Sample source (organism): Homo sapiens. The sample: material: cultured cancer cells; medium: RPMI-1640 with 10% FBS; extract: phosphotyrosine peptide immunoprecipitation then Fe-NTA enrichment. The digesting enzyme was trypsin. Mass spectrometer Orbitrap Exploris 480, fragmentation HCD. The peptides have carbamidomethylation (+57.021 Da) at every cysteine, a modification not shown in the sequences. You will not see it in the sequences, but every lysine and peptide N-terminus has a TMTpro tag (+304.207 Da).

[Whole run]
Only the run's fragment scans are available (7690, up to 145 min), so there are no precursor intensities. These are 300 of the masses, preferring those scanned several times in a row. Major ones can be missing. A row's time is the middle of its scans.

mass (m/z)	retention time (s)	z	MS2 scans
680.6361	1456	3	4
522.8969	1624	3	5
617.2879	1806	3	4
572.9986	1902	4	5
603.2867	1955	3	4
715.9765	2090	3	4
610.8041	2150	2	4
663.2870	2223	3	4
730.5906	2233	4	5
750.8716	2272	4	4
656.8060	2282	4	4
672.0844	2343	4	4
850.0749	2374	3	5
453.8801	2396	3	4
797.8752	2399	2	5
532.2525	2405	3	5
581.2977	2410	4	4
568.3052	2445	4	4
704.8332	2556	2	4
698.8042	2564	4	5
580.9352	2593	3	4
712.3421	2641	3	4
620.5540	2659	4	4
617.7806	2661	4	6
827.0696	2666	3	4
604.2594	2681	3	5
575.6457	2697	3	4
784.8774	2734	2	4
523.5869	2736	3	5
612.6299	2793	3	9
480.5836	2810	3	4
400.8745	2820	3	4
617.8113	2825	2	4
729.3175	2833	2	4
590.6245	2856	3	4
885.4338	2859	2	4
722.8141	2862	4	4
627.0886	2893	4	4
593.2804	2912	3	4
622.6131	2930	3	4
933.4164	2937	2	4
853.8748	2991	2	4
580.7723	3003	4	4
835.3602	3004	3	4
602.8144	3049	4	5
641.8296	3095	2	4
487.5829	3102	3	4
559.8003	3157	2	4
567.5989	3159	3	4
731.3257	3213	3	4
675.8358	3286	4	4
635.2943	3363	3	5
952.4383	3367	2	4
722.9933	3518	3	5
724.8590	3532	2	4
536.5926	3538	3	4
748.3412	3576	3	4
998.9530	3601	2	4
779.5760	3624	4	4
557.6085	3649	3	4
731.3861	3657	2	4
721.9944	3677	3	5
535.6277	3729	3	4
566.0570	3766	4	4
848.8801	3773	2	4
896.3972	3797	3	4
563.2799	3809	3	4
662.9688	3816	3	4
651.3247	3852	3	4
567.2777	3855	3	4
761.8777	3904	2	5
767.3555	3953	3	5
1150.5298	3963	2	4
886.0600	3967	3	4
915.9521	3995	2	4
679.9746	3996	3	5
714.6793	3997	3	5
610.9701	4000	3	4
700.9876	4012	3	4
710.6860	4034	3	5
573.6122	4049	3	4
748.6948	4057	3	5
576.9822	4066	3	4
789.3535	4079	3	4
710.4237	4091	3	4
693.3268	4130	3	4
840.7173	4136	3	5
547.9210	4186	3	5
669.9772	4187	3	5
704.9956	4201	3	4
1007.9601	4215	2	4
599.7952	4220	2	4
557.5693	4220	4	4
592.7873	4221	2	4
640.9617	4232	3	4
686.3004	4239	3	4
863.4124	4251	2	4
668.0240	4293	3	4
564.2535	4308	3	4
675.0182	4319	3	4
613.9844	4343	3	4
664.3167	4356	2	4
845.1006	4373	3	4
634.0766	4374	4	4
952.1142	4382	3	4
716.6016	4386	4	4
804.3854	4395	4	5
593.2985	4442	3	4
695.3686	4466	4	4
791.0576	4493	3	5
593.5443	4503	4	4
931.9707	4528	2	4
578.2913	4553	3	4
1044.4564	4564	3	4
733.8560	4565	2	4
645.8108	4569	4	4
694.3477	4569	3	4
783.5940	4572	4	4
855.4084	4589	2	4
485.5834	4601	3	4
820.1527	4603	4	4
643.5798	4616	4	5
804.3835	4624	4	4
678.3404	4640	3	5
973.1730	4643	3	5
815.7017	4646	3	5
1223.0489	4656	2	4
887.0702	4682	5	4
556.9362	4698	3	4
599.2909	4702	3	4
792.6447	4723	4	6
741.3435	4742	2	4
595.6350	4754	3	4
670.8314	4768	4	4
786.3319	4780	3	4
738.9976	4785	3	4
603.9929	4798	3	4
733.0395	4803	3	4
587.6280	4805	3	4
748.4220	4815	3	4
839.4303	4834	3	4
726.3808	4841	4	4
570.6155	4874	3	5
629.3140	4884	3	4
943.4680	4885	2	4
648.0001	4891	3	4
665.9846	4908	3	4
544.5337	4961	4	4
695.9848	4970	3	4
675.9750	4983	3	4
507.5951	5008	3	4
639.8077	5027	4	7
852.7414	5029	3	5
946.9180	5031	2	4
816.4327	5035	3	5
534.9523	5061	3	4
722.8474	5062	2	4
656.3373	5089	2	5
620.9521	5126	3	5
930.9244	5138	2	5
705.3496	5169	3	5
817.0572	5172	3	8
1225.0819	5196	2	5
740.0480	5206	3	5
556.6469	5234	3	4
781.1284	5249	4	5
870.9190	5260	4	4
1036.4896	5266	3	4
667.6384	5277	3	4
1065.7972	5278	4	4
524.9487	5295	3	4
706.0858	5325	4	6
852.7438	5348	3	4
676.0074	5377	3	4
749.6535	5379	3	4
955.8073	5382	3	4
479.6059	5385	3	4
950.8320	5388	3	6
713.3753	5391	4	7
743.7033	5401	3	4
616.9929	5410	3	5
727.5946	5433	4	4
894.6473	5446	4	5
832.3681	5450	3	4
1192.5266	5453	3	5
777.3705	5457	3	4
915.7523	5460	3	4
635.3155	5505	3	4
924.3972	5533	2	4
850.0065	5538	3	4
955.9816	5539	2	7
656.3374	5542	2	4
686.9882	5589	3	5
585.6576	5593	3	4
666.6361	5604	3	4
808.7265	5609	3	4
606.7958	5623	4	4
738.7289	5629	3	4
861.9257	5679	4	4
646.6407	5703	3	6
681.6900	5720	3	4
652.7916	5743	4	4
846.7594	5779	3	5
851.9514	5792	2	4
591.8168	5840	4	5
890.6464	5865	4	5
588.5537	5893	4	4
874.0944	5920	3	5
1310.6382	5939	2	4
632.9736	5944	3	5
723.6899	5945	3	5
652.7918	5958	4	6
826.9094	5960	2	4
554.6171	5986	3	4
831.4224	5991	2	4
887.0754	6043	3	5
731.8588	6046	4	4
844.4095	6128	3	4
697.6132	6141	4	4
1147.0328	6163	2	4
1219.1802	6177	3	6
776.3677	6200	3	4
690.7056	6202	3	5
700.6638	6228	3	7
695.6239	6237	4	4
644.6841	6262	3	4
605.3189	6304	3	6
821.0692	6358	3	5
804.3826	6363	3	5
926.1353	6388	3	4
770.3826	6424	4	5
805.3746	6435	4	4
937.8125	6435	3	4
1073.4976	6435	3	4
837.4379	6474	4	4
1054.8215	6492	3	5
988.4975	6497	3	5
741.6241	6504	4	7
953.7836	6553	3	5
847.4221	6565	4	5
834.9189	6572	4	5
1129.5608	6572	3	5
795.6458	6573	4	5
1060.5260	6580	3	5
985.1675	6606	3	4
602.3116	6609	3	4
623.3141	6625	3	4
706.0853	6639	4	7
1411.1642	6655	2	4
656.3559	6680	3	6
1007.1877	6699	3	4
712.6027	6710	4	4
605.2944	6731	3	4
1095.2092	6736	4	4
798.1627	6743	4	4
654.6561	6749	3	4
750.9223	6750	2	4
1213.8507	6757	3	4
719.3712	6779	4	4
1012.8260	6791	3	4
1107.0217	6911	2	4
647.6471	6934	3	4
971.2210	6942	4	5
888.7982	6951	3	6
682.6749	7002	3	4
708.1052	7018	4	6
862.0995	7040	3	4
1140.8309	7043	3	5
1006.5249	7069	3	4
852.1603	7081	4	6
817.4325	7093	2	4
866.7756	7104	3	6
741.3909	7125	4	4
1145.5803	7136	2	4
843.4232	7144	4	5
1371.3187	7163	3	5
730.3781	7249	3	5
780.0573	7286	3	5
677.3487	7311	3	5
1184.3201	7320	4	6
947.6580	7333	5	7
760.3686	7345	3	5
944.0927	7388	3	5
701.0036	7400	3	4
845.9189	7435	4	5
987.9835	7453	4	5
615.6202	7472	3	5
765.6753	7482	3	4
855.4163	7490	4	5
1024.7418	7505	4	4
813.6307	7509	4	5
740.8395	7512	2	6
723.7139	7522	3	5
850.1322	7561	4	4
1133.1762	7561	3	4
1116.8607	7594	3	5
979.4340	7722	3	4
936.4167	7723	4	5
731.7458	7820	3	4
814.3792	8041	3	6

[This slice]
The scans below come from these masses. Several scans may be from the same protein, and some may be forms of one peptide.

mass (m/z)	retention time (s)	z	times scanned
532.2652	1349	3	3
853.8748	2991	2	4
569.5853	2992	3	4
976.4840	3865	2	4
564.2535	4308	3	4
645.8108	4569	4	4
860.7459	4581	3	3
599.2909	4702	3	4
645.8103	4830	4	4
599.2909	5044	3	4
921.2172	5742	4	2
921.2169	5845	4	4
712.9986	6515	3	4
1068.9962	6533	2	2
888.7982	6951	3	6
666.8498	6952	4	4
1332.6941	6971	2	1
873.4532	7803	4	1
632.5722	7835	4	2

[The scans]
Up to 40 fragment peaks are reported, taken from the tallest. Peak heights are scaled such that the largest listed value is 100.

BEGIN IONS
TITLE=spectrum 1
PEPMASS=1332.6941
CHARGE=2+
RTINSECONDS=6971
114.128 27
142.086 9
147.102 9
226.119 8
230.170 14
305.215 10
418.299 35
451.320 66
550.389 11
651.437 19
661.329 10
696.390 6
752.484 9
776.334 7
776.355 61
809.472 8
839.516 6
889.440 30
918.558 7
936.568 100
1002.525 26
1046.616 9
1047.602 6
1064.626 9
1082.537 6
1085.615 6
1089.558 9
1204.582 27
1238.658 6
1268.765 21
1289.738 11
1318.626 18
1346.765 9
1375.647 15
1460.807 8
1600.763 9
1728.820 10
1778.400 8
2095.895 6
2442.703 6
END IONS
Call: IY(+79.97)DILSDNGPQQPSTTVK (0.99)
Annotated peaks: {"226.119": "int(PQ)", "305.215": "cleaved tag", "418.299": "b1", "451.320": "y1", "550.389": "y2", "651.437": "y3", "661.329": "b2", "752.484": "y4", "776.355": "b3", "839.516": "y5", "889.440": "b4", "918.558": "y6-H2O", "936.568": "y6", "1002.525": "b5", "1046.616": "y7-H2O", "1047.602": "y7-NH3", "1064.626": "y7", "1089.558": "b6", "1204.582": "b7", "1289.738": "y9", "1318.626": "b8", "1346.765": "y10", "1375.647": "b9", "1460.807": "y11", "1600.763": "b11", "1728.820": "b12"}

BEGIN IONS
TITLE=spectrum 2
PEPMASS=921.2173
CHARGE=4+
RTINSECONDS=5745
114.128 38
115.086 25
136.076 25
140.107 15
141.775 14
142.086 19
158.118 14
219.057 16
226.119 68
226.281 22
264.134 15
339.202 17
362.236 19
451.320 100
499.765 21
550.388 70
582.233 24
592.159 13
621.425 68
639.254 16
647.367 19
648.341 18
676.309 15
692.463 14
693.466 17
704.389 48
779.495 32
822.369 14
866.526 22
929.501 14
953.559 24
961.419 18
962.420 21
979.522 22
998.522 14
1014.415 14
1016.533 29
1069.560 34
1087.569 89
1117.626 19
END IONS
Call: GPTSGPQSAPQIY(+79.97)GPPQYNIQYSSSAAVK (0.35) or GPTSGPQSAPQIYGPPQY(+79.97)NIQYSSSAAVK (0.30) or GPTSGPQSAPQIYGPPQYNIQY(+79.97)SSSAAVK (0.25)
Annotated peaks (best match): {"136.076": "imm Y", "226.119": "int(PQ)", "339.202": "int(PQI)", "362.236": "b1", "451.320": "y1", "550.388": "y2", "582.233": "int(PQIY(+79.97))", "621.425": "y3", "639.254": "int(PQIY(+79.97)G)", "647.367": "b4", "692.463": "y4", "704.389": "b5", "779.495": "y5", "866.526": "y6", "929.501": "b7", "953.559": "y7", "998.522": "b8-H2O", "1016.533": "b8", "1069.560": "b9-H2O", "1087.569": "b9"}

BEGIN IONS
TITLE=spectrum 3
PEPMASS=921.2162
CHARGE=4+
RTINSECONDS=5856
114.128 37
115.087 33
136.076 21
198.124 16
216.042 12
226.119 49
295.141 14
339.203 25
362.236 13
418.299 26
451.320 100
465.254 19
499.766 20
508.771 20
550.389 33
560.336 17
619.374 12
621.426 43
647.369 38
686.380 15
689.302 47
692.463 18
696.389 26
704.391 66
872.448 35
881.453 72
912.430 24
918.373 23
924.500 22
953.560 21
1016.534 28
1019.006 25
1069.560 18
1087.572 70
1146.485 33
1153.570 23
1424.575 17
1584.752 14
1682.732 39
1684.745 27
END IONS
Call: GPTSGPQSAPQIYGPPQYNIQY(+79.97)SSSAAVK (0.45) or GPTSGPQSAPQIYGPPQY(+79.97)NIQYSSSAAVK (0.35) or GPTSGPQSAPQIY(+79.97)GPPQYNIQYSSSAAVK (0.10)
Annotated peaks (best match): {"136.076": "imm Y", "198.124": "int(PQ-CO)", "216.042": "imm Y(ph)", "226.119": "int(PQ)", "339.203": "int(PQI)", "362.236": "b1", "451.320": "y1", "550.389": "y2", "560.336": "b3", "619.374": "a4", "621.426": "y3", "647.369": "b4", "686.380": "b5-H2O", "692.463": "y4", "704.391": "b5", "953.560": "y7", "1016.534": "b8", "1019.006": "y15++", "1069.560": "b9-H2O", "1087.572": "b9"}

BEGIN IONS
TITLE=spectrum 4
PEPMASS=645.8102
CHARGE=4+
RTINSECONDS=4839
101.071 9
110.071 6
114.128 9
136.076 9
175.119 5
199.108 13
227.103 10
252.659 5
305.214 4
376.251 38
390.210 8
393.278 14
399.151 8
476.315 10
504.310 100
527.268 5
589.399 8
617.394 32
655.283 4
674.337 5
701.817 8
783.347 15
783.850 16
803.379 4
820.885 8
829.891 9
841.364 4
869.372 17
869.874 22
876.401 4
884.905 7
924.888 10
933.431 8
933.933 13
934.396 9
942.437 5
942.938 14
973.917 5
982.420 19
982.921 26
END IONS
Call: AQIPEGDYLSY(+79.97)REFHSAGR (0.70) or AQIPEGDYLS(+79.97)YREFHSAGR (0.15) or AQIPEGDY(+79.97)LSYREFHSAGR (0.10)
Annotated peaks (best match): {"101.071": "imm Q", "110.071": "imm H", "136.076": "imm Y", "175.119": "y1", "199.108": "int(PE-CO)", "227.103": "int(PE)", "305.214": "cleaved tag", "376.251": "b1", "390.210": "y4", "399.151": "int(PEGD)", "476.315": "a2", "504.310": "b2", "527.268": "y5", "589.399": "a3", "617.394": "b3", "655.283": "y16+++", "674.337": "y6", "701.817": "y11++", "783.347": "y12++", "783.850": "y12++ M+1", "803.379": "y7", "869.372": "y14++", "869.874": "y14++ M+1", "924.888": "y15-H2O++", "982.420": "y16++", "982.921": "y16++ M+1"}

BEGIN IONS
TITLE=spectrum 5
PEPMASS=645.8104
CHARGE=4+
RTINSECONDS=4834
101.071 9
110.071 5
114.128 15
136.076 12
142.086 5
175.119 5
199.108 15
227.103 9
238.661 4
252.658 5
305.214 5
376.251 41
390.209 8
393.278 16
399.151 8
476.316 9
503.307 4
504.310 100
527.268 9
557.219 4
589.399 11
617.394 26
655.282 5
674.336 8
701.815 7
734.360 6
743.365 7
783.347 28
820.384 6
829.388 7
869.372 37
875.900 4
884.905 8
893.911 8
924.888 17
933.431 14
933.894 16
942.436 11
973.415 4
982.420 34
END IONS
Call: AQIPEGDYLS(+79.97)YREFHSAGR (0.80) or AQIPEGDYLSY(+79.97)REFHSAGR (0.20)
Annotated peaks (best match): {"101.071": "imm Q", "110.071": "imm H", "136.076": "imm Y", "175.119": "y1", "199.108": "int(PE-CO)", "227.103": "int(PE)", "305.214": "cleaved tag", "376.251": "b1", "390.209": "y4", "399.151": "int(PEGD)", "476.316": "a2", "504.310": "b2", "527.268": "y5", "589.399": "a3", "617.394": "b3", "655.282": "y16+++", "674.336": "y6", "701.815": "y11++", "734.360": "y12-H3PO4++", "783.347": "y12++", "820.384": "y14-H3PO4++", "869.372": "y14++", "884.905": "y15-H3PO4++", "924.888": "y15-H2O++", "933.431": "y16-H3PO4++", "933.894": "y15++", "973.415": "y16-H2O++", "982.420": "y16++"}

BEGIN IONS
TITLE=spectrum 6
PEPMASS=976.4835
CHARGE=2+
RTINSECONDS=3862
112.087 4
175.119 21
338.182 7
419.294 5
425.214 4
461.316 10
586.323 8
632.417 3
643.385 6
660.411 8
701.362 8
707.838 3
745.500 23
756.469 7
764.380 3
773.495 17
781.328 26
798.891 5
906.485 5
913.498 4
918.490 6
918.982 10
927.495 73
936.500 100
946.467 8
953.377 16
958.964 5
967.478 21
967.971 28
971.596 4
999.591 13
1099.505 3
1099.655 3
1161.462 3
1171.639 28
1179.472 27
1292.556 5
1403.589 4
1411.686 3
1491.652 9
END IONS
Call: RAQIPEGDY(+79.97)LSYR (0.99)
Annotated peaks: {"112.087": "imm R-NH3", "175.119": "y1", "338.182": "y2", "425.214": "y3", "461.316": "b1", "586.323": "b8++", "632.417": "a3", "643.385": "b3-NH3", "660.411": "b3", "707.838": "b9++", "745.500": "a4", "756.469": "b4-NH3", "764.380": "b10++", "773.495": "b4", "781.328": "y5", "798.891": "b11-H2O++", "927.495": "p-H3PO4++", "953.377": "y7", "967.478": "p-H2O++", "967.971": "p-NH3++", "971.596": "a6", "999.591": "b6", "1161.462": "y9-H2O", "1171.639": "b8", "1179.472": "y9", "1292.556": "y10", "1403.589": "y11-NH3", "1491.652": "y12"}

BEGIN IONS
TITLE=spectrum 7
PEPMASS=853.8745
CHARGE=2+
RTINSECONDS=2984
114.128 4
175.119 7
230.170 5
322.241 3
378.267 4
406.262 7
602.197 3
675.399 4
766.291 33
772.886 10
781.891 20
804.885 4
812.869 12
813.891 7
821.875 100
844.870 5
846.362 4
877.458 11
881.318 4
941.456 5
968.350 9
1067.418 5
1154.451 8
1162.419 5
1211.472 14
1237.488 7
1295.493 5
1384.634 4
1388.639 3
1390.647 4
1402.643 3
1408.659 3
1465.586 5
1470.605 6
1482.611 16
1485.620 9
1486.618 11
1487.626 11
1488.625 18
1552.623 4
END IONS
Call: TM(+15.99)SVSDFNY(+79.97)SR (0.99)
Annotated peaks: {"175.119": "y1", "378.267": "a1", "406.262": "b1", "602.197": "y4-NH3", "675.399": "b4-CH4SO", "766.291": "y5", "804.885": "p-H3PO4++", "821.875": "p-CH4SO++", "844.870": "p-H2O++", "877.458": "b6-CH4SO", "881.318": "y6", "941.456": "b6", "968.350": "y7", "1067.418": "y8", "1154.451": "y9", "1237.488": "y10-CH4SO"}

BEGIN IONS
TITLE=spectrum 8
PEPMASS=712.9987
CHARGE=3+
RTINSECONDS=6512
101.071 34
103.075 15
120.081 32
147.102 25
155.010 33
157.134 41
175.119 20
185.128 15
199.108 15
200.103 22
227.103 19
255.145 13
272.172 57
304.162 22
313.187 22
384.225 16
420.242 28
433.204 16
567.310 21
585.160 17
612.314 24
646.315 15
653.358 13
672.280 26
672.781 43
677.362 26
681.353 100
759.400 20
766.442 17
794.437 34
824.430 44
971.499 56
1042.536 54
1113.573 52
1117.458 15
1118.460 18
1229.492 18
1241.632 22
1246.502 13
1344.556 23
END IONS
Call: DFNLPEY(+79.97)DLNVEER (0.99)
Annotated peaks: {"120.081": "imm F", "175.119": "y1", "304.162": "y2", "420.242": "b1", "433.204": "y3", "567.310": "b2", "585.160": "int(PEY(+79.97)D)", "646.315": "y5", "653.358": "a3", "672.280": "y10++", "681.353": "b3", "759.400": "y6", "766.442": "a4", "794.437": "b4", "1117.458": "y8", "1118.460": "y8 M+1", "1246.502": "y9"}

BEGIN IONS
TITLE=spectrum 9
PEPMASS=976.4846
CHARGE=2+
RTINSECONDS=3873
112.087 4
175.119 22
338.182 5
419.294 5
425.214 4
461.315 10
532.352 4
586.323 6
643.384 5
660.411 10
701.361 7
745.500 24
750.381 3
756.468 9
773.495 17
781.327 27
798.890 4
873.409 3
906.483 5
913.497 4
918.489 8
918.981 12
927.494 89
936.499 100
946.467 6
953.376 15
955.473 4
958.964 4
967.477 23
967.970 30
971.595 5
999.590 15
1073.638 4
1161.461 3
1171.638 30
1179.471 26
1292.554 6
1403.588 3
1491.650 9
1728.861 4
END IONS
Same precursor as scan 6 and at about the same time. The peaks in common include that scan's y1, y2, y3, y5, y7, y9, y10 and y12.
Call: RAQIPEGDY(+79.97)LSYR (0.99)
Annotated peaks: {"112.087": "imm R-NH3", "175.119": "y1", "338.182": "y2", "425.214": "y3", "461.315": "b1", "532.352": "b2", "586.323": "b8++", "643.384": "b3-NH3", "660.411": "b3", "745.500": "a4", "756.468": "b4-NH3", "773.495": "b4", "781.327": "y5", "798.890": "b11-H2O++", "927.494": "p-H3PO4++", "953.376": "y7", "967.477": "p-H2O++", "967.970": "p-NH3++", "971.595": "a6", "999.590": "b6", "1161.461": "y9-H2O", "1171.638": "b8", "1179.471": "y9", "1292.554": "y10", "1403.588": "y11-NH3", "1491.650": "y12"}

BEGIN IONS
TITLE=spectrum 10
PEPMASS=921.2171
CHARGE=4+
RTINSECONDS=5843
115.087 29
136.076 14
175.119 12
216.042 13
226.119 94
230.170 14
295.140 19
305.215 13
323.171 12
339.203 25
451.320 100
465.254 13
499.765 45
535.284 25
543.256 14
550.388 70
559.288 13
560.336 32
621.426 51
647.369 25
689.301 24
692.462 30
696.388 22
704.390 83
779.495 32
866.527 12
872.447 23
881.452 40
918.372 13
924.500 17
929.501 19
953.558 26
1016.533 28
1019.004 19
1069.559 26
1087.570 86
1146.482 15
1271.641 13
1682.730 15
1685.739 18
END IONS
Call: GPTSGPQSAPQIYGPPQYNIQY(+79.97)SSSAAVK (0.45) or GPTSGPQSAPQIYGPPQY(+79.97)NIQYSSSAAVK (0.40) or GPTSGPQSAPQIY(+79.97)GPPQYNIQYSSSAAVK (0.10)
Annotated peaks (best match): {"136.076": "imm Y", "216.042": "imm Y(ph)", "226.119": "int(PQ)", "305.215": "cleaved tag", "323.171": "int(PPQ)", "339.203": "int(PQI)", "451.320": "y1", "550.388": "y2", "559.288": "int(PQIYG)", "560.336": "b3", "621.426": "y3", "647.369": "b4", "692.462": "y4", "704.390": "b5", "779.495": "y5", "866.527": "y6", "929.501": "b7", "953.558": "y7", "1016.533": "b8", "1019.004": "y15++", "1069.559": "b9-H2O", "1087.570": "b9"}

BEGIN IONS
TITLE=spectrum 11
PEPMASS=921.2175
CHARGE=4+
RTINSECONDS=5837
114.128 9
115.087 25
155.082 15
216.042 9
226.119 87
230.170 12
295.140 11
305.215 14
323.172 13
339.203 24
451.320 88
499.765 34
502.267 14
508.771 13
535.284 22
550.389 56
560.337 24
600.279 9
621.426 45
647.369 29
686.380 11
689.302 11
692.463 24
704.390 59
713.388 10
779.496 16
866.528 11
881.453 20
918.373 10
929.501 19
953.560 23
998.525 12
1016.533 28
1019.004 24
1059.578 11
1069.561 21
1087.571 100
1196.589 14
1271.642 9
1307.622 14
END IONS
Call: GPTSGPQSAPQIYGPPQYNIQY(+79.97)SSSAAVK (0.95)
Annotated peaks: {"155.082": "int(GP)", "216.042": "imm Y(ph)", "226.119": "int(PQ)", "305.215": "cleaved tag", "323.172": "int(PPQ)", "339.203": "int(PQI)", "451.320": "y1", "502.267": "int(PQIY)", "550.389": "y2", "560.337": "b3", "600.279": "int(PPQYN)", "621.426": "y3", "647.369": "b4", "686.380": "b5-H2O", "692.463": "y4", "704.390": "b5", "779.496": "y5", "866.528": "y6", "929.501": "b7", "953.560": "y7", "998.525": "b8-H2O", "1016.533": "b8", "1019.004": "y15++", "1059.578": "a9", "1069.561": "b9-H2O", "1087.571": "b9", "1196.589": "y8", "1307.622": "y9-NH3"}

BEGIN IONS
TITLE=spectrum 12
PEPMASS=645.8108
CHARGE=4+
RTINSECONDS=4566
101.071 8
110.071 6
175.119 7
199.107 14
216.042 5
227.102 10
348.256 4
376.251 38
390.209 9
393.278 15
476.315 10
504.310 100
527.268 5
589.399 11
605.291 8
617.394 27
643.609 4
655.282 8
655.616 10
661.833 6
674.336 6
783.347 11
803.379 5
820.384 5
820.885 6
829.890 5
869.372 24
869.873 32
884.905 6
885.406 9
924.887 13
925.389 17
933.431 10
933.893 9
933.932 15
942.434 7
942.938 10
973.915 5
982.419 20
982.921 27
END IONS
Call: AQIPEGDY(+79.97)LSYREFHSAGR (0.95)
Annotated peaks: {"101.071": "imm Q", "110.071": "imm H", "175.119": "y1", "199.107": "int(PE-CO)", "216.042": "imm Y(ph)", "227.102": "int(PE)", "348.256": "a1", "376.251": "b1", "390.209": "y4", "476.315": "a2", "504.310": "b2", "527.268": "y5", "589.399": "a3", "605.291": "y10++", "617.394": "b3", "655.282": "y16+++", "655.616": "y16+++ M+1", "661.833": "y11++", "674.336": "y6", "783.347": "y12++", "803.379": "y7", "869.372": "y14++", "869.873": "y14++ M+1", "924.887": "y15-H2O++", "925.389": "y15-H2O++ M+1", "933.893": "y15++", "973.915": "y16-NH3++", "982.419": "y16++", "982.921": "y16++ M+1"}

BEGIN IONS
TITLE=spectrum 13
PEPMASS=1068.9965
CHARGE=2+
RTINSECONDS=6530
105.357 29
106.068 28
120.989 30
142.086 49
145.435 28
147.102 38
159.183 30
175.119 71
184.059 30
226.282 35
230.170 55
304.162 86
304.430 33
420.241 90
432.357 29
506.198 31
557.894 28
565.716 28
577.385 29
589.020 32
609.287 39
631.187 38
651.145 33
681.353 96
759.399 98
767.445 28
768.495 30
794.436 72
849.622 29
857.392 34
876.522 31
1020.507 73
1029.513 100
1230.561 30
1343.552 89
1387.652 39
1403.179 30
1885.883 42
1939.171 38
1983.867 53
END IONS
Same neutral mass as scan 8, in a different charge state and at about the same time. Shared peaks include scan 8's b1, b3, b4, y1, y2 and y6.
Call: DFNLPEY(+79.97)DLNVEER (0.90)
Annotated peaks: {"175.119": "y1", "304.162": "y2", "420.241": "b1", "681.353": "b3", "759.399": "y6", "794.436": "b4", "857.392": "y7-NH3", "1343.552": "y10"}

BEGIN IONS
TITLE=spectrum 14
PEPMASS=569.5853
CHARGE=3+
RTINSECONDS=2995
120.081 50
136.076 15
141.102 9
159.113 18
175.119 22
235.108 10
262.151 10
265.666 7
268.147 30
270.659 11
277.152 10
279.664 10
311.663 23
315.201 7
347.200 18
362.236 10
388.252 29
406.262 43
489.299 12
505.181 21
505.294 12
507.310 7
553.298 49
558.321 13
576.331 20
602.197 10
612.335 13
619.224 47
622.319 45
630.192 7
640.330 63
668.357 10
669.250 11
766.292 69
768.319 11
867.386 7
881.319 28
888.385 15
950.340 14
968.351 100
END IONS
Same neutral mass as scan 7, in a different charge state and at about the same time. The peaks in common include scan 7's b1, y1, y5, y6 and y7.
Call: TM(+15.99)SVSDFNY(+79.97)SR (0.99)
Annotated peaks: {"120.081": "imm F", "136.076": "imm Y", "175.119": "y1", "262.151": "y2", "406.262": "b1", "489.299": "b2-CH4SO", "505.181": "y3", "553.298": "b2", "576.331": "b3-CH4SO", "602.197": "y4-NH3", "612.335": "a3", "619.224": "y4", "622.319": "b3-H2O", "640.330": "b3", "766.292": "y5", "881.319": "y6", "950.340": "y7-H2O", "968.351": "y7"}

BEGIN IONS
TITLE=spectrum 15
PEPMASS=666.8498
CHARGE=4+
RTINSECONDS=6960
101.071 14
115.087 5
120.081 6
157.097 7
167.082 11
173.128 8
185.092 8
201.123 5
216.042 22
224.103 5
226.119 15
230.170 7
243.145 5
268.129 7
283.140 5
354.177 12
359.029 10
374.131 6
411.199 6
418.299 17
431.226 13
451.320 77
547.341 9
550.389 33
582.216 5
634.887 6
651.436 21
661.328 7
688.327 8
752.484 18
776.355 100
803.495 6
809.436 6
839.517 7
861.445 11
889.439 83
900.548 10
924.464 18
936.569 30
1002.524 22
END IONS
Same neutral mass as scan 1, at another charge and at about the same time. Recurring here: scan 1's b4, b5, y1, y2, y3, y4, y5 and y6.
Call: IY(+79.97)DILSDNGPQQPSTTVK (0.99)
Annotated peaks: {"101.071": "imm Q", "157.097": "int(PS-CO)", "167.082": "int(PS-H2O)", "173.128": "int(LS-CO)", "185.092": "int(PS)", "201.123": "int(LS)", "216.042": "imm Y(ph)", "226.119": "int(PQ)", "283.140": "int(GPQ)", "354.177": "int(PQQ)", "374.131": "int(SDNG)", "411.199": "int(GPQQ)", "418.299": "b1", "451.320": "y1", "550.389": "y2", "651.436": "y3", "661.328": "b2", "752.484": "y4", "776.355": "b3", "839.517": "y5", "861.445": "a4", "889.439": "b4", "936.569": "y6", "1002.524": "b5"}

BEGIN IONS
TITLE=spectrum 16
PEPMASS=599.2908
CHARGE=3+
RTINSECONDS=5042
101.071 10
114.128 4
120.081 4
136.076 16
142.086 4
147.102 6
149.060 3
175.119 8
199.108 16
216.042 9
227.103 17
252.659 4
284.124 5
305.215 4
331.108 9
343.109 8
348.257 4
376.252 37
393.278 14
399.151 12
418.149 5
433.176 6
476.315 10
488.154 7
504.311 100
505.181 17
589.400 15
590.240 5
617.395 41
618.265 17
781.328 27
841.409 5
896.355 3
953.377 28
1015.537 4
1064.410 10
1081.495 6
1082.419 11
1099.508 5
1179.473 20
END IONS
Against scan 6, this peptide measures about 156.10 Da lighter. The peaks in common include scan 6's y1, y5, y7 and y9. Shifted by that mass: scan 6's b3 to 504.311 (b2 here), b4 to 617.395 (b3 here), b8 to 1015.537 (b7 here).
Call: AQIPEGDYLSY(+79.97)R (0.99)
Annotated peaks: {"101.071": "imm Q", "136.076": "imm Y", "175.119": "y1", "199.108": "int(PE-CO)", "216.042": "imm Y(ph)", "227.103": "int(PE)", "284.124": "int(PEG)", "305.215": "cleaved tag", "348.257": "a1", "376.252": "b1", "399.151": "int(PEGD)", "418.149": "y2", "476.315": "a2", "488.154": "y3-NH3", "504.311": "b2", "505.181": "y3", "589.400": "a3", "590.240": "y9++", "617.395": "b3", "618.265": "y4", "781.328": "y5", "896.355": "y6", "953.377": "y7", "1015.537": "b7", "1064.410": "y8-H2O", "1082.419": "y8", "1179.473": "y9"}

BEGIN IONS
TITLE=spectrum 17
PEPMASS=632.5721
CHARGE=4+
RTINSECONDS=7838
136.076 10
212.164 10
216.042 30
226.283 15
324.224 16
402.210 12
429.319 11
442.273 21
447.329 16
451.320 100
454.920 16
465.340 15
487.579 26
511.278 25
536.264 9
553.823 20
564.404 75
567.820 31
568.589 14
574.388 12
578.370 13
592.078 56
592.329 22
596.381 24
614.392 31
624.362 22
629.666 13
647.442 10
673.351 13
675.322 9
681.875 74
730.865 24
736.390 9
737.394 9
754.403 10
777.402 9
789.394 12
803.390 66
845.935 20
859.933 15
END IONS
Call: HPS(+79.97)REQLIDY(+79.97)LM(+15.99)LK (0.99)
Annotated peaks: {"136.076": "imm Y", "216.042": "imm Y(ph)", "442.273": "b1", "451.320": "y1", "487.579": "b9+++", "511.278": "b6-H3PO4++", "564.404": "y2", "567.820": "b7-H3PO4++", "568.589": "b10+++", "624.362": "b8-H3PO4++", "647.442": "y3-CH4SO", "673.351": "b8++", "681.875": "b9-H3PO4++", "730.865": "b9++", "803.390": "b10-H3PO4++", "859.933": "b11-H3PO4++"}

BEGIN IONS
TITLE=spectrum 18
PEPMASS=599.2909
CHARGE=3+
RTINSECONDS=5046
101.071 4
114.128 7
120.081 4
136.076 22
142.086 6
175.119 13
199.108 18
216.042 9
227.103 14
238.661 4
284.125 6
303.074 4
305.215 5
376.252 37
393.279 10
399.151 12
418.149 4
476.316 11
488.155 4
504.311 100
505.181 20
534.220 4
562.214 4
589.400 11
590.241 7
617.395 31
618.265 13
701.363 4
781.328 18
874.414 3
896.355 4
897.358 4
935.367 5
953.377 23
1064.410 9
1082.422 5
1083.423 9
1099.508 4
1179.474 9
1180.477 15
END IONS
The same precursor as scan 16 and at about the same time. Shared peaks include that scan's y3, y4, y5, y6, y7, y8, y9 and y9++.
Call: AQIPEGDYLSY(+79.97)R (0.99)
Annotated peaks: {"101.071": "imm Q", "136.076": "imm Y", "175.119": "y1", "199.108": "int(PE-CO)", "216.042": "imm Y(ph)", "227.103": "int(PE)", "284.125": "int(PEG)", "305.215": "cleaved tag", "376.252": "b1", "399.151": "int(PEGD)", "418.149": "y2", "476.316": "a2", "488.155": "y3-NH3", "504.311": "b2", "505.181": "y3", "562.214": "int(PEGDY)", "589.400": "a3", "590.241": "y9++", "617.395": "b3", "618.265": "y4", "781.328": "y5", "896.355": "y6", "897.358": "y6 M+1", "935.367": "y7-H2O", "953.377": "y7", "1064.410": "y8-H2O", "1082.422": "y8", "1179.474": "y9"}

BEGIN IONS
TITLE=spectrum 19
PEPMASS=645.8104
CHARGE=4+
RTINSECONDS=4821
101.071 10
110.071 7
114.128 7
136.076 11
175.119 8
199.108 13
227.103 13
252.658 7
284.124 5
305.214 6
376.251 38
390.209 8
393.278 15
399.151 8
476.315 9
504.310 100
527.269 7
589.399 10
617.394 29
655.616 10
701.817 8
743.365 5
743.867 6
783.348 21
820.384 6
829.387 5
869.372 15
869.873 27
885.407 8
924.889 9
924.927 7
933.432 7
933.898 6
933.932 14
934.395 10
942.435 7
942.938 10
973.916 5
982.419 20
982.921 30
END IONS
The same precursor as scan 12, but 4 min later. A modification may sit on another residue here, which would move the fragments between the two sites. Shared peaks include scan 12's b3, y1, y4, y5, y12++, y14++, y15++ and y16++.
Call: AQIPEGDYLSY(+79.97)REFHSAGR (0.80) or AQIPEGDYLS(+79.97)YREFHSAGR (0.10) or AQIPEGDY(+79.97)LSYREFHSAGR (0.10)
Annotated peaks (best match): {"101.071": "imm Q", "110.071": "imm H", "136.076": "imm Y", "175.119": "y1", "199.108": "int(PE-CO)", "227.103": "int(PE)", "284.124": "int(PEG)", "305.214": "cleaved tag", "376.251": "b1", "390.209": "y4", "399.151": "int(PEGD)", "476.315": "a2", "504.310": "b2", "527.269": "y5", "589.399": "a3", "617.394": "b3", "701.817": "y11++", "783.348": "y12++", "869.372": "y14++", "869.873": "y14++ M+1", "924.889": "y15-H2O++", "933.898": "y15++", "934.395": "y15++ M+1", "982.419": "y16++", "982.921": "y16++ M+1"}

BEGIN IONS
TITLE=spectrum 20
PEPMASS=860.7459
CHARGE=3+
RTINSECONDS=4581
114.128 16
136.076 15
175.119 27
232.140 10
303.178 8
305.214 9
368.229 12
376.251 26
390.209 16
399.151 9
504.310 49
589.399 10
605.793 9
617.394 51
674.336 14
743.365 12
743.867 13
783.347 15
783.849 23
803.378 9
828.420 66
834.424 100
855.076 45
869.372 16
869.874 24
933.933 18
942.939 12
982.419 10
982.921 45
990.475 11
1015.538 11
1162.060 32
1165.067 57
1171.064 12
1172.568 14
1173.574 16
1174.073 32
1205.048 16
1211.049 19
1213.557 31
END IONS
The same neutral mass as scan 12, in a different charge state and at about the same time. Shared peaks include scan 12's b3, y1, y4, y6, y7, y12++, y14++ and y16++.
Call: AQIPEGDY(+79.97)LSYREFHSAGR (0.80) or AQIPEGDYLSY(+79.97)REFHSAGR (0.15)
Annotated peaks (best match): {"136.076": "imm Y", "175.119": "y1", "232.140": "y2", "303.178": "y3", "305.214": "cleaved tag", "376.251": "b1", "390.209": "y4", "399.151": "int(PEGD)", "504.310": "b2", "589.399": "a3", "617.394": "b3", "674.336": "y6", "783.347": "y12++", "783.849": "y12++ M+1", "803.378": "y7", "855.076": "p-NH3+++", "869.372": "y14++", "869.874": "y14++ M+1", "982.419": "y16++", "1015.538": "b7"}

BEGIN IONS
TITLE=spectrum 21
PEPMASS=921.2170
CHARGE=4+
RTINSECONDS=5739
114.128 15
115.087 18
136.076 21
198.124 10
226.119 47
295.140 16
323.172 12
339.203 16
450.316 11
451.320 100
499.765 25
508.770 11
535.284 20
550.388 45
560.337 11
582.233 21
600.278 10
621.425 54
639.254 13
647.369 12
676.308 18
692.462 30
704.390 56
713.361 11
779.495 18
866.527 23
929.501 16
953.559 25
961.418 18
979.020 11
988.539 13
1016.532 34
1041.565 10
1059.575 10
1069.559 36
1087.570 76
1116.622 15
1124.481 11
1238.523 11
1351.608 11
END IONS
Same precursor as scan 11, but 2 min earlier. A modification may sit on another residue here, which would move the fragments between the two sites. Recurring here: scan 11's b9, y1, y2, y3, y4, y5, y6 and y7.
Call: GPTSGPQSAPQIY(+79.97)GPPQYNIQYSSSAAVK (0.80) or GPTSGPQSAPQIYGPPQY(+79.97)NIQYSSSAAVK (0.15)
Annotated peaks (best match): {"136.076": "imm Y", "198.124": "int(PQ-CO)", "226.119": "int(PQ)", "323.172": "int(PPQ)", "339.203": "int(PQI)", "451.320": "y1", "550.388": "y2", "560.337": "b3", "582.233": "int(PQIY(+79.97))", "600.278": "int(PPQYN)", "621.425": "y3", "639.254": "int(PQIY(+79.97)G)", "647.369": "b4", "692.462": "y4", "704.390": "b5", "713.361": "int(PPQYNI)", "779.495": "y5", "866.527": "y6", "929.501": "b7", "953.559": "y7", "979.020": "y15++", "988.539": "a8", "1016.532": "b8", "1059.575": "a9", "1069.559": "b9-H2O", "1087.570": "b9", "1116.622": "y8"}

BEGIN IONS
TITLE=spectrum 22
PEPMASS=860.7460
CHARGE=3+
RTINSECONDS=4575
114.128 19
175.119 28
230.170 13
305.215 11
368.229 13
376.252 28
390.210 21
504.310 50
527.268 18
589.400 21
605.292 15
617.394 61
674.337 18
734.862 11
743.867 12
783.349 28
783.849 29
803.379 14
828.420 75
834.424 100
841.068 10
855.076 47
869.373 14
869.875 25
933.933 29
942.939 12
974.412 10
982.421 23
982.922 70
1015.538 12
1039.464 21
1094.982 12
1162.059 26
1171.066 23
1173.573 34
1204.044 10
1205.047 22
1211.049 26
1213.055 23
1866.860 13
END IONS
The same neutral mass as scan 12, in a different charge state and at about the same time. Shared peaks include that scan's y4, y5, y6, y7, y10++, y12++, y14++ and y16++.
Call: AQIPEGDY(+79.97)LSYREFHSAGR (0.95)
Annotated peaks: {"175.119": "y1", "305.215": "cleaved tag", "376.252": "b1", "390.210": "y4", "504.310": "b2", "527.268": "y5", "589.400": "a3", "605.292": "y10++", "617.394": "b3", "674.337": "y6", "783.349": "y12++", "783.849": "y12++ M+1", "803.379": "y7", "855.076": "p-NH3+++", "869.373": "y14++", "869.875": "y14++ M+1", "982.421": "y16++", "1015.538": "b7"}

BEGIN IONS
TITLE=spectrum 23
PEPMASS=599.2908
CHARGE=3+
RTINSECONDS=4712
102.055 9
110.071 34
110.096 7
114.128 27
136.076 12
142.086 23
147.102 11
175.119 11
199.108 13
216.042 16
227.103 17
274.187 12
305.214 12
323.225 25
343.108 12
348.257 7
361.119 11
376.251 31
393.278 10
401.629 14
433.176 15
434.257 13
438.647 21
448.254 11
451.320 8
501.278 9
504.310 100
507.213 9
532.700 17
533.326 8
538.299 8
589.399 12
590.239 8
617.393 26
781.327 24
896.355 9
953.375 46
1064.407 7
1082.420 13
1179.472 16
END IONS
Same precursor as scan 16, but 5 min earlier. A modification may sit on another residue here, which would move the fragments between the two sites. The peaks in common include that scan's b3, y1, y5, y6, y7, y8, y9 and y9++.
Call: AQIPEGDY(+79.97)LSYR (0.85) or AQIPEGDYLSY(+79.97)R (0.10)
Annotated peaks (best match): {"102.055": "imm E", "136.076": "imm Y", "175.119": "y1", "199.108": "int(PE-CO)", "216.042": "imm Y(ph)", "227.103": "int(PE)", "305.214": "cleaved tag", "348.257": "a1", "376.251": "b1", "504.310": "b2", "538.299": "y4", "589.399": "a3", "590.239": "y9++", "617.393": "b3", "781.327": "y5", "896.355": "y6", "953.375": "y7", "1064.407": "y8-H2O", "1082.420": "y8", "1179.472": "y9"}

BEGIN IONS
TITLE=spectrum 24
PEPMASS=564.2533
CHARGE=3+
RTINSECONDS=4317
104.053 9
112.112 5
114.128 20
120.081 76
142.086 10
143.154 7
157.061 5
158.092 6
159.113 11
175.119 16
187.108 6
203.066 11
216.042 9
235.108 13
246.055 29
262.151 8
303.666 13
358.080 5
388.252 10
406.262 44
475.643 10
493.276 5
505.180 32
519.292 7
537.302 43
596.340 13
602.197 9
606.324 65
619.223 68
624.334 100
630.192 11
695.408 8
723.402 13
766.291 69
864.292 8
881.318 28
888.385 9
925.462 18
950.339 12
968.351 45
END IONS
Against scan 14, this peptide measures about 16.00 Da lighter. Recurring here: scan 14's b1, y1, y2, y3, y4, y5, y6 and y7. Moved by the same mass: that scan's b2 to 537.302, b3 to 624.334.
Call: TMSVSDFNY(+79.97)SR (0.99)
Annotated peaks: {"104.053": "imm M", "120.081": "imm F", "158.092": "y1-NH3", "159.113": "int(SV-CO)", "175.119": "y1", "187.108": "int(SV)", "203.066": "int(SD)", "216.042": "imm Y(ph)", "262.151": "y2", "358.080": "int(NY(+79.97))", "406.262": "b1", "505.180": "y3", "519.292": "b2-H2O", "537.302": "b2", "596.340": "a3", "602.197": "y4-NH3", "606.324": "b3-H2O", "619.223": "y4", "624.334": "b3", "695.408": "a4", "723.402": "b4", "766.291": "y5", "864.292": "y6-NH3", "881.318": "y6", "925.462": "b6", "950.339": "y7-H2O", "968.351": "y7"}

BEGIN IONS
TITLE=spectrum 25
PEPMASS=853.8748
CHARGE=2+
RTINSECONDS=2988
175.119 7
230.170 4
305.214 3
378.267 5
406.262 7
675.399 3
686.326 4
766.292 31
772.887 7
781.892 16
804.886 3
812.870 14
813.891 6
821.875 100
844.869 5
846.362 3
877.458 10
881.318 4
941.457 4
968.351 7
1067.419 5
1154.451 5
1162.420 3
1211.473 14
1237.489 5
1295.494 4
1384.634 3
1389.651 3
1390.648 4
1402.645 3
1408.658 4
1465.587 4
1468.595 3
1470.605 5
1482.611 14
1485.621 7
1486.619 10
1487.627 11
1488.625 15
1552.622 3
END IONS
Same precursor as scan 7 and at about the same time. Recurring here: scan 7's b1, b6, y1, y5, y6, y7, y8 and y9.
Call: TM(+15.99)SVSDFNY(+79.97)SR (0.99)
Annotated peaks: {"175.119": "y1", "305.214": "cleaved tag", "378.267": "a1", "406.262": "b1", "675.399": "b4-CH4SO", "766.292": "y5", "804.886": "p-H3PO4++", "821.875": "p-CH4SO++", "844.869": "p-H2O++", "877.458": "b6-CH4SO", "881.318": "y6", "941.457": "b6", "968.351": "y7", "1067.419": "y8", "1154.451": "y9", "1237.489": "y10-CH4SO"}

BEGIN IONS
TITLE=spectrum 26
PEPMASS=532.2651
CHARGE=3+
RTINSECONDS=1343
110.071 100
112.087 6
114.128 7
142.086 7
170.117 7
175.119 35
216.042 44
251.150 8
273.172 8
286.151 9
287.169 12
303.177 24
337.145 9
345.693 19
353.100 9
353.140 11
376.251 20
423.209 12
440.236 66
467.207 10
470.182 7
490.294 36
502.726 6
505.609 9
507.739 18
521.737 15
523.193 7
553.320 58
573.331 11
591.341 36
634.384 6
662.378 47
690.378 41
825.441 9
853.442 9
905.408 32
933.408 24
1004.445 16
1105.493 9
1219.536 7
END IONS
Call: ANTAY(+79.97)HLHQR (0.99)
Annotated peaks: {"110.071": "imm H", "112.087": "imm R-NH3", "175.119": "y1", "216.042": "imm Y(ph)", "251.150": "int(HL)", "286.151": "y2-NH3", "303.177": "y2", "345.693": "y5++", "376.251": "b1", "423.209": "y3-NH3", "440.236": "y3", "467.207": "y6++", "490.294": "b2", "502.726": "y7++", "521.737": "b6++", "553.320": "y4", "573.331": "b3-H2O", "591.341": "b3", "634.384": "a4", "662.378": "b4", "690.378": "y5", "905.408": "b5", "933.408": "y6", "1004.445": "y7", "1105.493": "y8", "1219.536": "y9"}

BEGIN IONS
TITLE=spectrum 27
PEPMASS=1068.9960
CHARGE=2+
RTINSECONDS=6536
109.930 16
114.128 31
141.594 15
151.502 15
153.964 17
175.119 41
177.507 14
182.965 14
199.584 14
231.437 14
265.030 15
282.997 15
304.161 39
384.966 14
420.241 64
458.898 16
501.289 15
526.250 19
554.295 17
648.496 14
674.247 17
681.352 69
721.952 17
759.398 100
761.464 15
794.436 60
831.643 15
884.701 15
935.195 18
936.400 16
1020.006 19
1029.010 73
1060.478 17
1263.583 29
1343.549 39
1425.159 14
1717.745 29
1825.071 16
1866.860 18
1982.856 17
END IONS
The same precursor as scan 13 and at about the same time. The peaks in common include scan 13's b1, b3, b4, y1, y2, y6 and y10.
Call: DFNLPEY(+79.97)DLNVEER (0.99)
Annotated peaks: {"175.119": "y1", "304.161": "y2", "420.241": "b1", "681.352": "b3", "759.398": "y6", "794.436": "b4", "1020.006": "p-H3PO4++", "1060.478": "p-NH3++", "1343.549": "y10", "1717.745": "y13"}

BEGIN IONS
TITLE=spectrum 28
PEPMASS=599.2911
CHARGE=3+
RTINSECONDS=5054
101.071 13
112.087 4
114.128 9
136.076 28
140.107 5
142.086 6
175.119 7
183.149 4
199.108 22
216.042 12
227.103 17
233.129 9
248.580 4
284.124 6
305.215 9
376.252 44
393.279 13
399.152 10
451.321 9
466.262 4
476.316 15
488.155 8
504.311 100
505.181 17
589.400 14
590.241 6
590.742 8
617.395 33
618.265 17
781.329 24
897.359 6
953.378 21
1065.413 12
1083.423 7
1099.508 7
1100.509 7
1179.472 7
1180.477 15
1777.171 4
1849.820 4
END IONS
The same precursor as scan 18 and at about the same time. The peaks in common include scan 18's b3, y1, y3, y4, y5, y7, y9 and y9++.
Call: AQIPEGDYLSY(+79.97)R (0.99)
Annotated peaks: {"101.071": "imm Q", "112.087": "imm R-NH3", "136.076": "imm Y", "175.119": "y1", "199.108": "int(PE-CO)", "216.042": "imm Y(ph)", "227.103": "int(PE)", "284.124": "int(PEG)", "305.215": "cleaved tag", "376.252": "b1", "399.152": "int(PEGD)", "476.316": "a2", "488.155": "y3-NH3", "504.311": "b2", "505.181": "y3", "589.400": "a3", "590.241": "y9++", "590.742": "y9++ M+1", "617.395": "b3", "618.265": "y4", "781.329": "y5", "953.378": "y7", "1179.472": "y9"}

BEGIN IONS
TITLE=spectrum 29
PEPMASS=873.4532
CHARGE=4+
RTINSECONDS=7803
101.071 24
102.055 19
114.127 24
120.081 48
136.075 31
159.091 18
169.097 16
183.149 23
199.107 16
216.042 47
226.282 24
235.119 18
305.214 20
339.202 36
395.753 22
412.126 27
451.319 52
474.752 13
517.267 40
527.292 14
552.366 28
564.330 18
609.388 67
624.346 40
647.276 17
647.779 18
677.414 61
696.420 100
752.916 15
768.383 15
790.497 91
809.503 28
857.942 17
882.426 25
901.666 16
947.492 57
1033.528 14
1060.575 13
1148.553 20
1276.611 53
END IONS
Call: SATLLY(+79.97)DQPLQVFTGSSSSSDLISGTK (0.90)
Annotated peaks: {"101.071": "imm Q", "120.081": "imm F", "136.075": "imm Y", "216.042": "imm Y(ph)", "305.214": "cleaved tag", "339.202": "int(QPL)", "451.319": "y1", "552.366": "y2", "564.330": "b3", "609.388": "y3", "677.414": "b4", "696.420": "y4", "790.497": "b5", "809.503": "y5", "1033.528": "b6", "1148.553": "b7", "1276.611": "b8"}

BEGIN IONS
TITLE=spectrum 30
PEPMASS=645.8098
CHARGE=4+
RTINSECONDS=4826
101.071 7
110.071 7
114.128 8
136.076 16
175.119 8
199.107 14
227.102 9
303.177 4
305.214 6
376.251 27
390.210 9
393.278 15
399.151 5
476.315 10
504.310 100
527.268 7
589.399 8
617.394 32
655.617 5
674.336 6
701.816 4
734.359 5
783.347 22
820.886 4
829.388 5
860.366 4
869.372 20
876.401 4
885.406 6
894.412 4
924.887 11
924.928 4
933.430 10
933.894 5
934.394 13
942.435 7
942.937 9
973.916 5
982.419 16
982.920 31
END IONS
Same precursor as scan 12, but 4 min later. A modification may sit on another residue here, which would move the fragments between the two sites. The peaks in common include that scan's y1, y4, y5, y6, y12++, y14++, y15++ and y16++.
Call: AQIPEGDYLSY(+79.97)REFHSAGR (0.70) or AQIPEGDYLS(+79.97)YREFHSAGR (0.20) or AQIPEGDY(+79.97)LSYREFHSAGR (0.05)
Annotated peaks (best match): {"101.071": "imm Q", "110.071": "imm H", "136.076": "imm Y", "175.119": "y1", "199.107": "int(PE-CO)", "227.102": "int(PE)", "303.177": "y3", "305.214": "cleaved tag", "376.251": "b1", "390.210": "y4", "399.151": "int(PEGD)", "476.315": "a2", "504.310": "b2", "527.268": "y5", "589.399": "a3", "617.394": "b3", "674.336": "y6", "701.816": "y11++", "783.347": "y12++", "860.366": "y14-H2O++", "869.372": "y14++", "924.887": "y15-H2O++", "933.894": "y15++", "982.419": "y16++", "982.920": "y16++ M+1"}

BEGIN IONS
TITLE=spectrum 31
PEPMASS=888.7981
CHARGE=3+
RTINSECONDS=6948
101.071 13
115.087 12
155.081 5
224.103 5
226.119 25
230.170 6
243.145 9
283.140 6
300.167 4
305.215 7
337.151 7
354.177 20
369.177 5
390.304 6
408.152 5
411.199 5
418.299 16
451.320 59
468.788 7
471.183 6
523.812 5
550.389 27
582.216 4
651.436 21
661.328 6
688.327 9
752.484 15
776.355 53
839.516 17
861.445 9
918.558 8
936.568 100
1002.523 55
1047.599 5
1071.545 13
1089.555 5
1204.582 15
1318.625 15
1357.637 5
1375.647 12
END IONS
The same neutral mass as scan 1, in a different charge state and at about the same time. The peaks in common include that scan's b8, b9, y1, y2, y3, y4, y5 and y6.
Call: IY(+79.97)DILSDNGPQQPSTTVK (0.99)
Annotated peaks: {"101.071": "imm Q", "155.081": "int(GP)", "226.119": "int(PQ)", "283.140": "int(GPQ)", "305.215": "cleaved tag", "354.177": "int(PQQ)", "390.304": "a1", "411.199": "int(GPQQ)", "418.299": "b1", "451.320": "y1", "468.788": "y6++", "523.812": "y7-H2O++", "550.389": "y2", "651.436": "y3", "661.328": "b2", "752.484": "y4", "776.355": "b3", "839.516": "y5", "918.558": "y6-H2O", "936.568": "y6", "1002.523": "b5", "1047.599": "y7-NH3", "1071.545": "b6-H2O", "1089.555": "b6", "1204.582": "b7", "1318.625": "b8", "1357.637": "b9-H2O", "1375.647": "b9"}

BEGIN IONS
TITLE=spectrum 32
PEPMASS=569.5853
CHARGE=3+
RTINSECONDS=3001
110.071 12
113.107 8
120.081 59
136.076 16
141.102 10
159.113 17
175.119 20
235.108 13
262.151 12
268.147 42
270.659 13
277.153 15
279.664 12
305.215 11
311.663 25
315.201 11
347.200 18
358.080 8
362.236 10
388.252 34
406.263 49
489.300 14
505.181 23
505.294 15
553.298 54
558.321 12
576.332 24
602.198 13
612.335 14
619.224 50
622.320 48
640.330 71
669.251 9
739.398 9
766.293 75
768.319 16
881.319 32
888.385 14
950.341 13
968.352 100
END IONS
Same precursor as scan 14 and at about the same time. Recurring here: scan 14's b3, y1, y2, y3, y4, y5, y6 and y7.
Call: TM(+15.99)SVSDFNY(+79.97)SR (0.99)
Annotated peaks: {"120.081": "imm F", "136.076": "imm Y", "175.119": "y1", "262.151": "y2", "305.215": "cleaved tag", "358.080": "int(NY(+79.97))", "406.263": "b1", "489.300": "b2-CH4SO", "505.181": "y3", "553.298": "b2", "576.332": "b3-CH4SO", "602.198": "y4-NH3", "612.335": "a3", "619.224": "y4", "622.320": "b3-H2O", "640.330": "b3", "739.398": "b4", "766.293": "y5", "881.319": "y6", "950.341": "y7-H2O", "968.352": "y7"}

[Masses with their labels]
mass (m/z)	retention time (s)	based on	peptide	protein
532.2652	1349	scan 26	ANTAY(+79.97)HLHQR	ERBIN
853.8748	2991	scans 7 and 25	TM(+15.99)SVSDFNY(+79.97)SR	ERBIN
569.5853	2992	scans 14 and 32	TM(+15.99)SVSDFNY(+79.97)SR	ERBIN
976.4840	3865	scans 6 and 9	RAQIPEGDY(+79.97)LSYR	ERBIN
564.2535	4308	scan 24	TMSVSDFNY(+79.97)SR	ERBIN
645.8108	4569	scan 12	AQIPEGDY(+79.97)LSYREFHSAGR	ERBIN
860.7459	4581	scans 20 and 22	AQIPEGDY(+79.97)LSYREFHSAGR	ERBIN
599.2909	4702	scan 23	AQIPEGDY(+79.97)LSYR (site uncertain)	ERBIN
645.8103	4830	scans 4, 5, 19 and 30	AQIPEGDYLSY(+79.97)REFHSAGR (site uncertain)	ERBIN
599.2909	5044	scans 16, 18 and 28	AQIPEGDYLSY(+79.97)R	ERBIN
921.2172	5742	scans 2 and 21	GPTSGPQSAPQIY(+79.97)GPPQYNIQYSSSAAVK (site uncertain)	ERBIN
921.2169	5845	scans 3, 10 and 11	GPTSGPQSAPQIYGPPQYNIQY(+79.97)SSSAAVK	ERBIN
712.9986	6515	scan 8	DFNLPEY(+79.97)DLNVEER	ERBIN
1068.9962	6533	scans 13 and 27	DFNLPEY(+79.97)DLNVEER	ERBIN
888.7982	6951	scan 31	IY(+79.97)DILSDNGPQQPSTTVK	ERBIN
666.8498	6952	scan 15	IY(+79.97)DILSDNGPQQPSTTVK	ERBIN
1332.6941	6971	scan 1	IY(+79.97)DILSDNGPQQPSTTVK	ERBIN
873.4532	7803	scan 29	SATLLY(+79.97)DQPLQVFTGSSSSSDLISGTK	ERBIN
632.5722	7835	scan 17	HPS(+79.97)REQLIDY(+79.97)LM(+15.99)LK	ERBIN

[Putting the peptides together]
- Scans 1, 2, 3, 4, 5, 6, 7, 8, 9, 10, 11, 12, 13, 14, 15, 16, 17, 18, 19, 20, 21, 22, 23, 24, 25, 26, 27, 28, 29, 30, 31 and 32: 10 peptides of Erbin (ERBIN, Q96RT1). These scans cover residues 727-740, 883-900, 915-941, 960-988, 1038-1047, 1096-1115, 1156-1166 and 1284-1297 of its 1412 residues.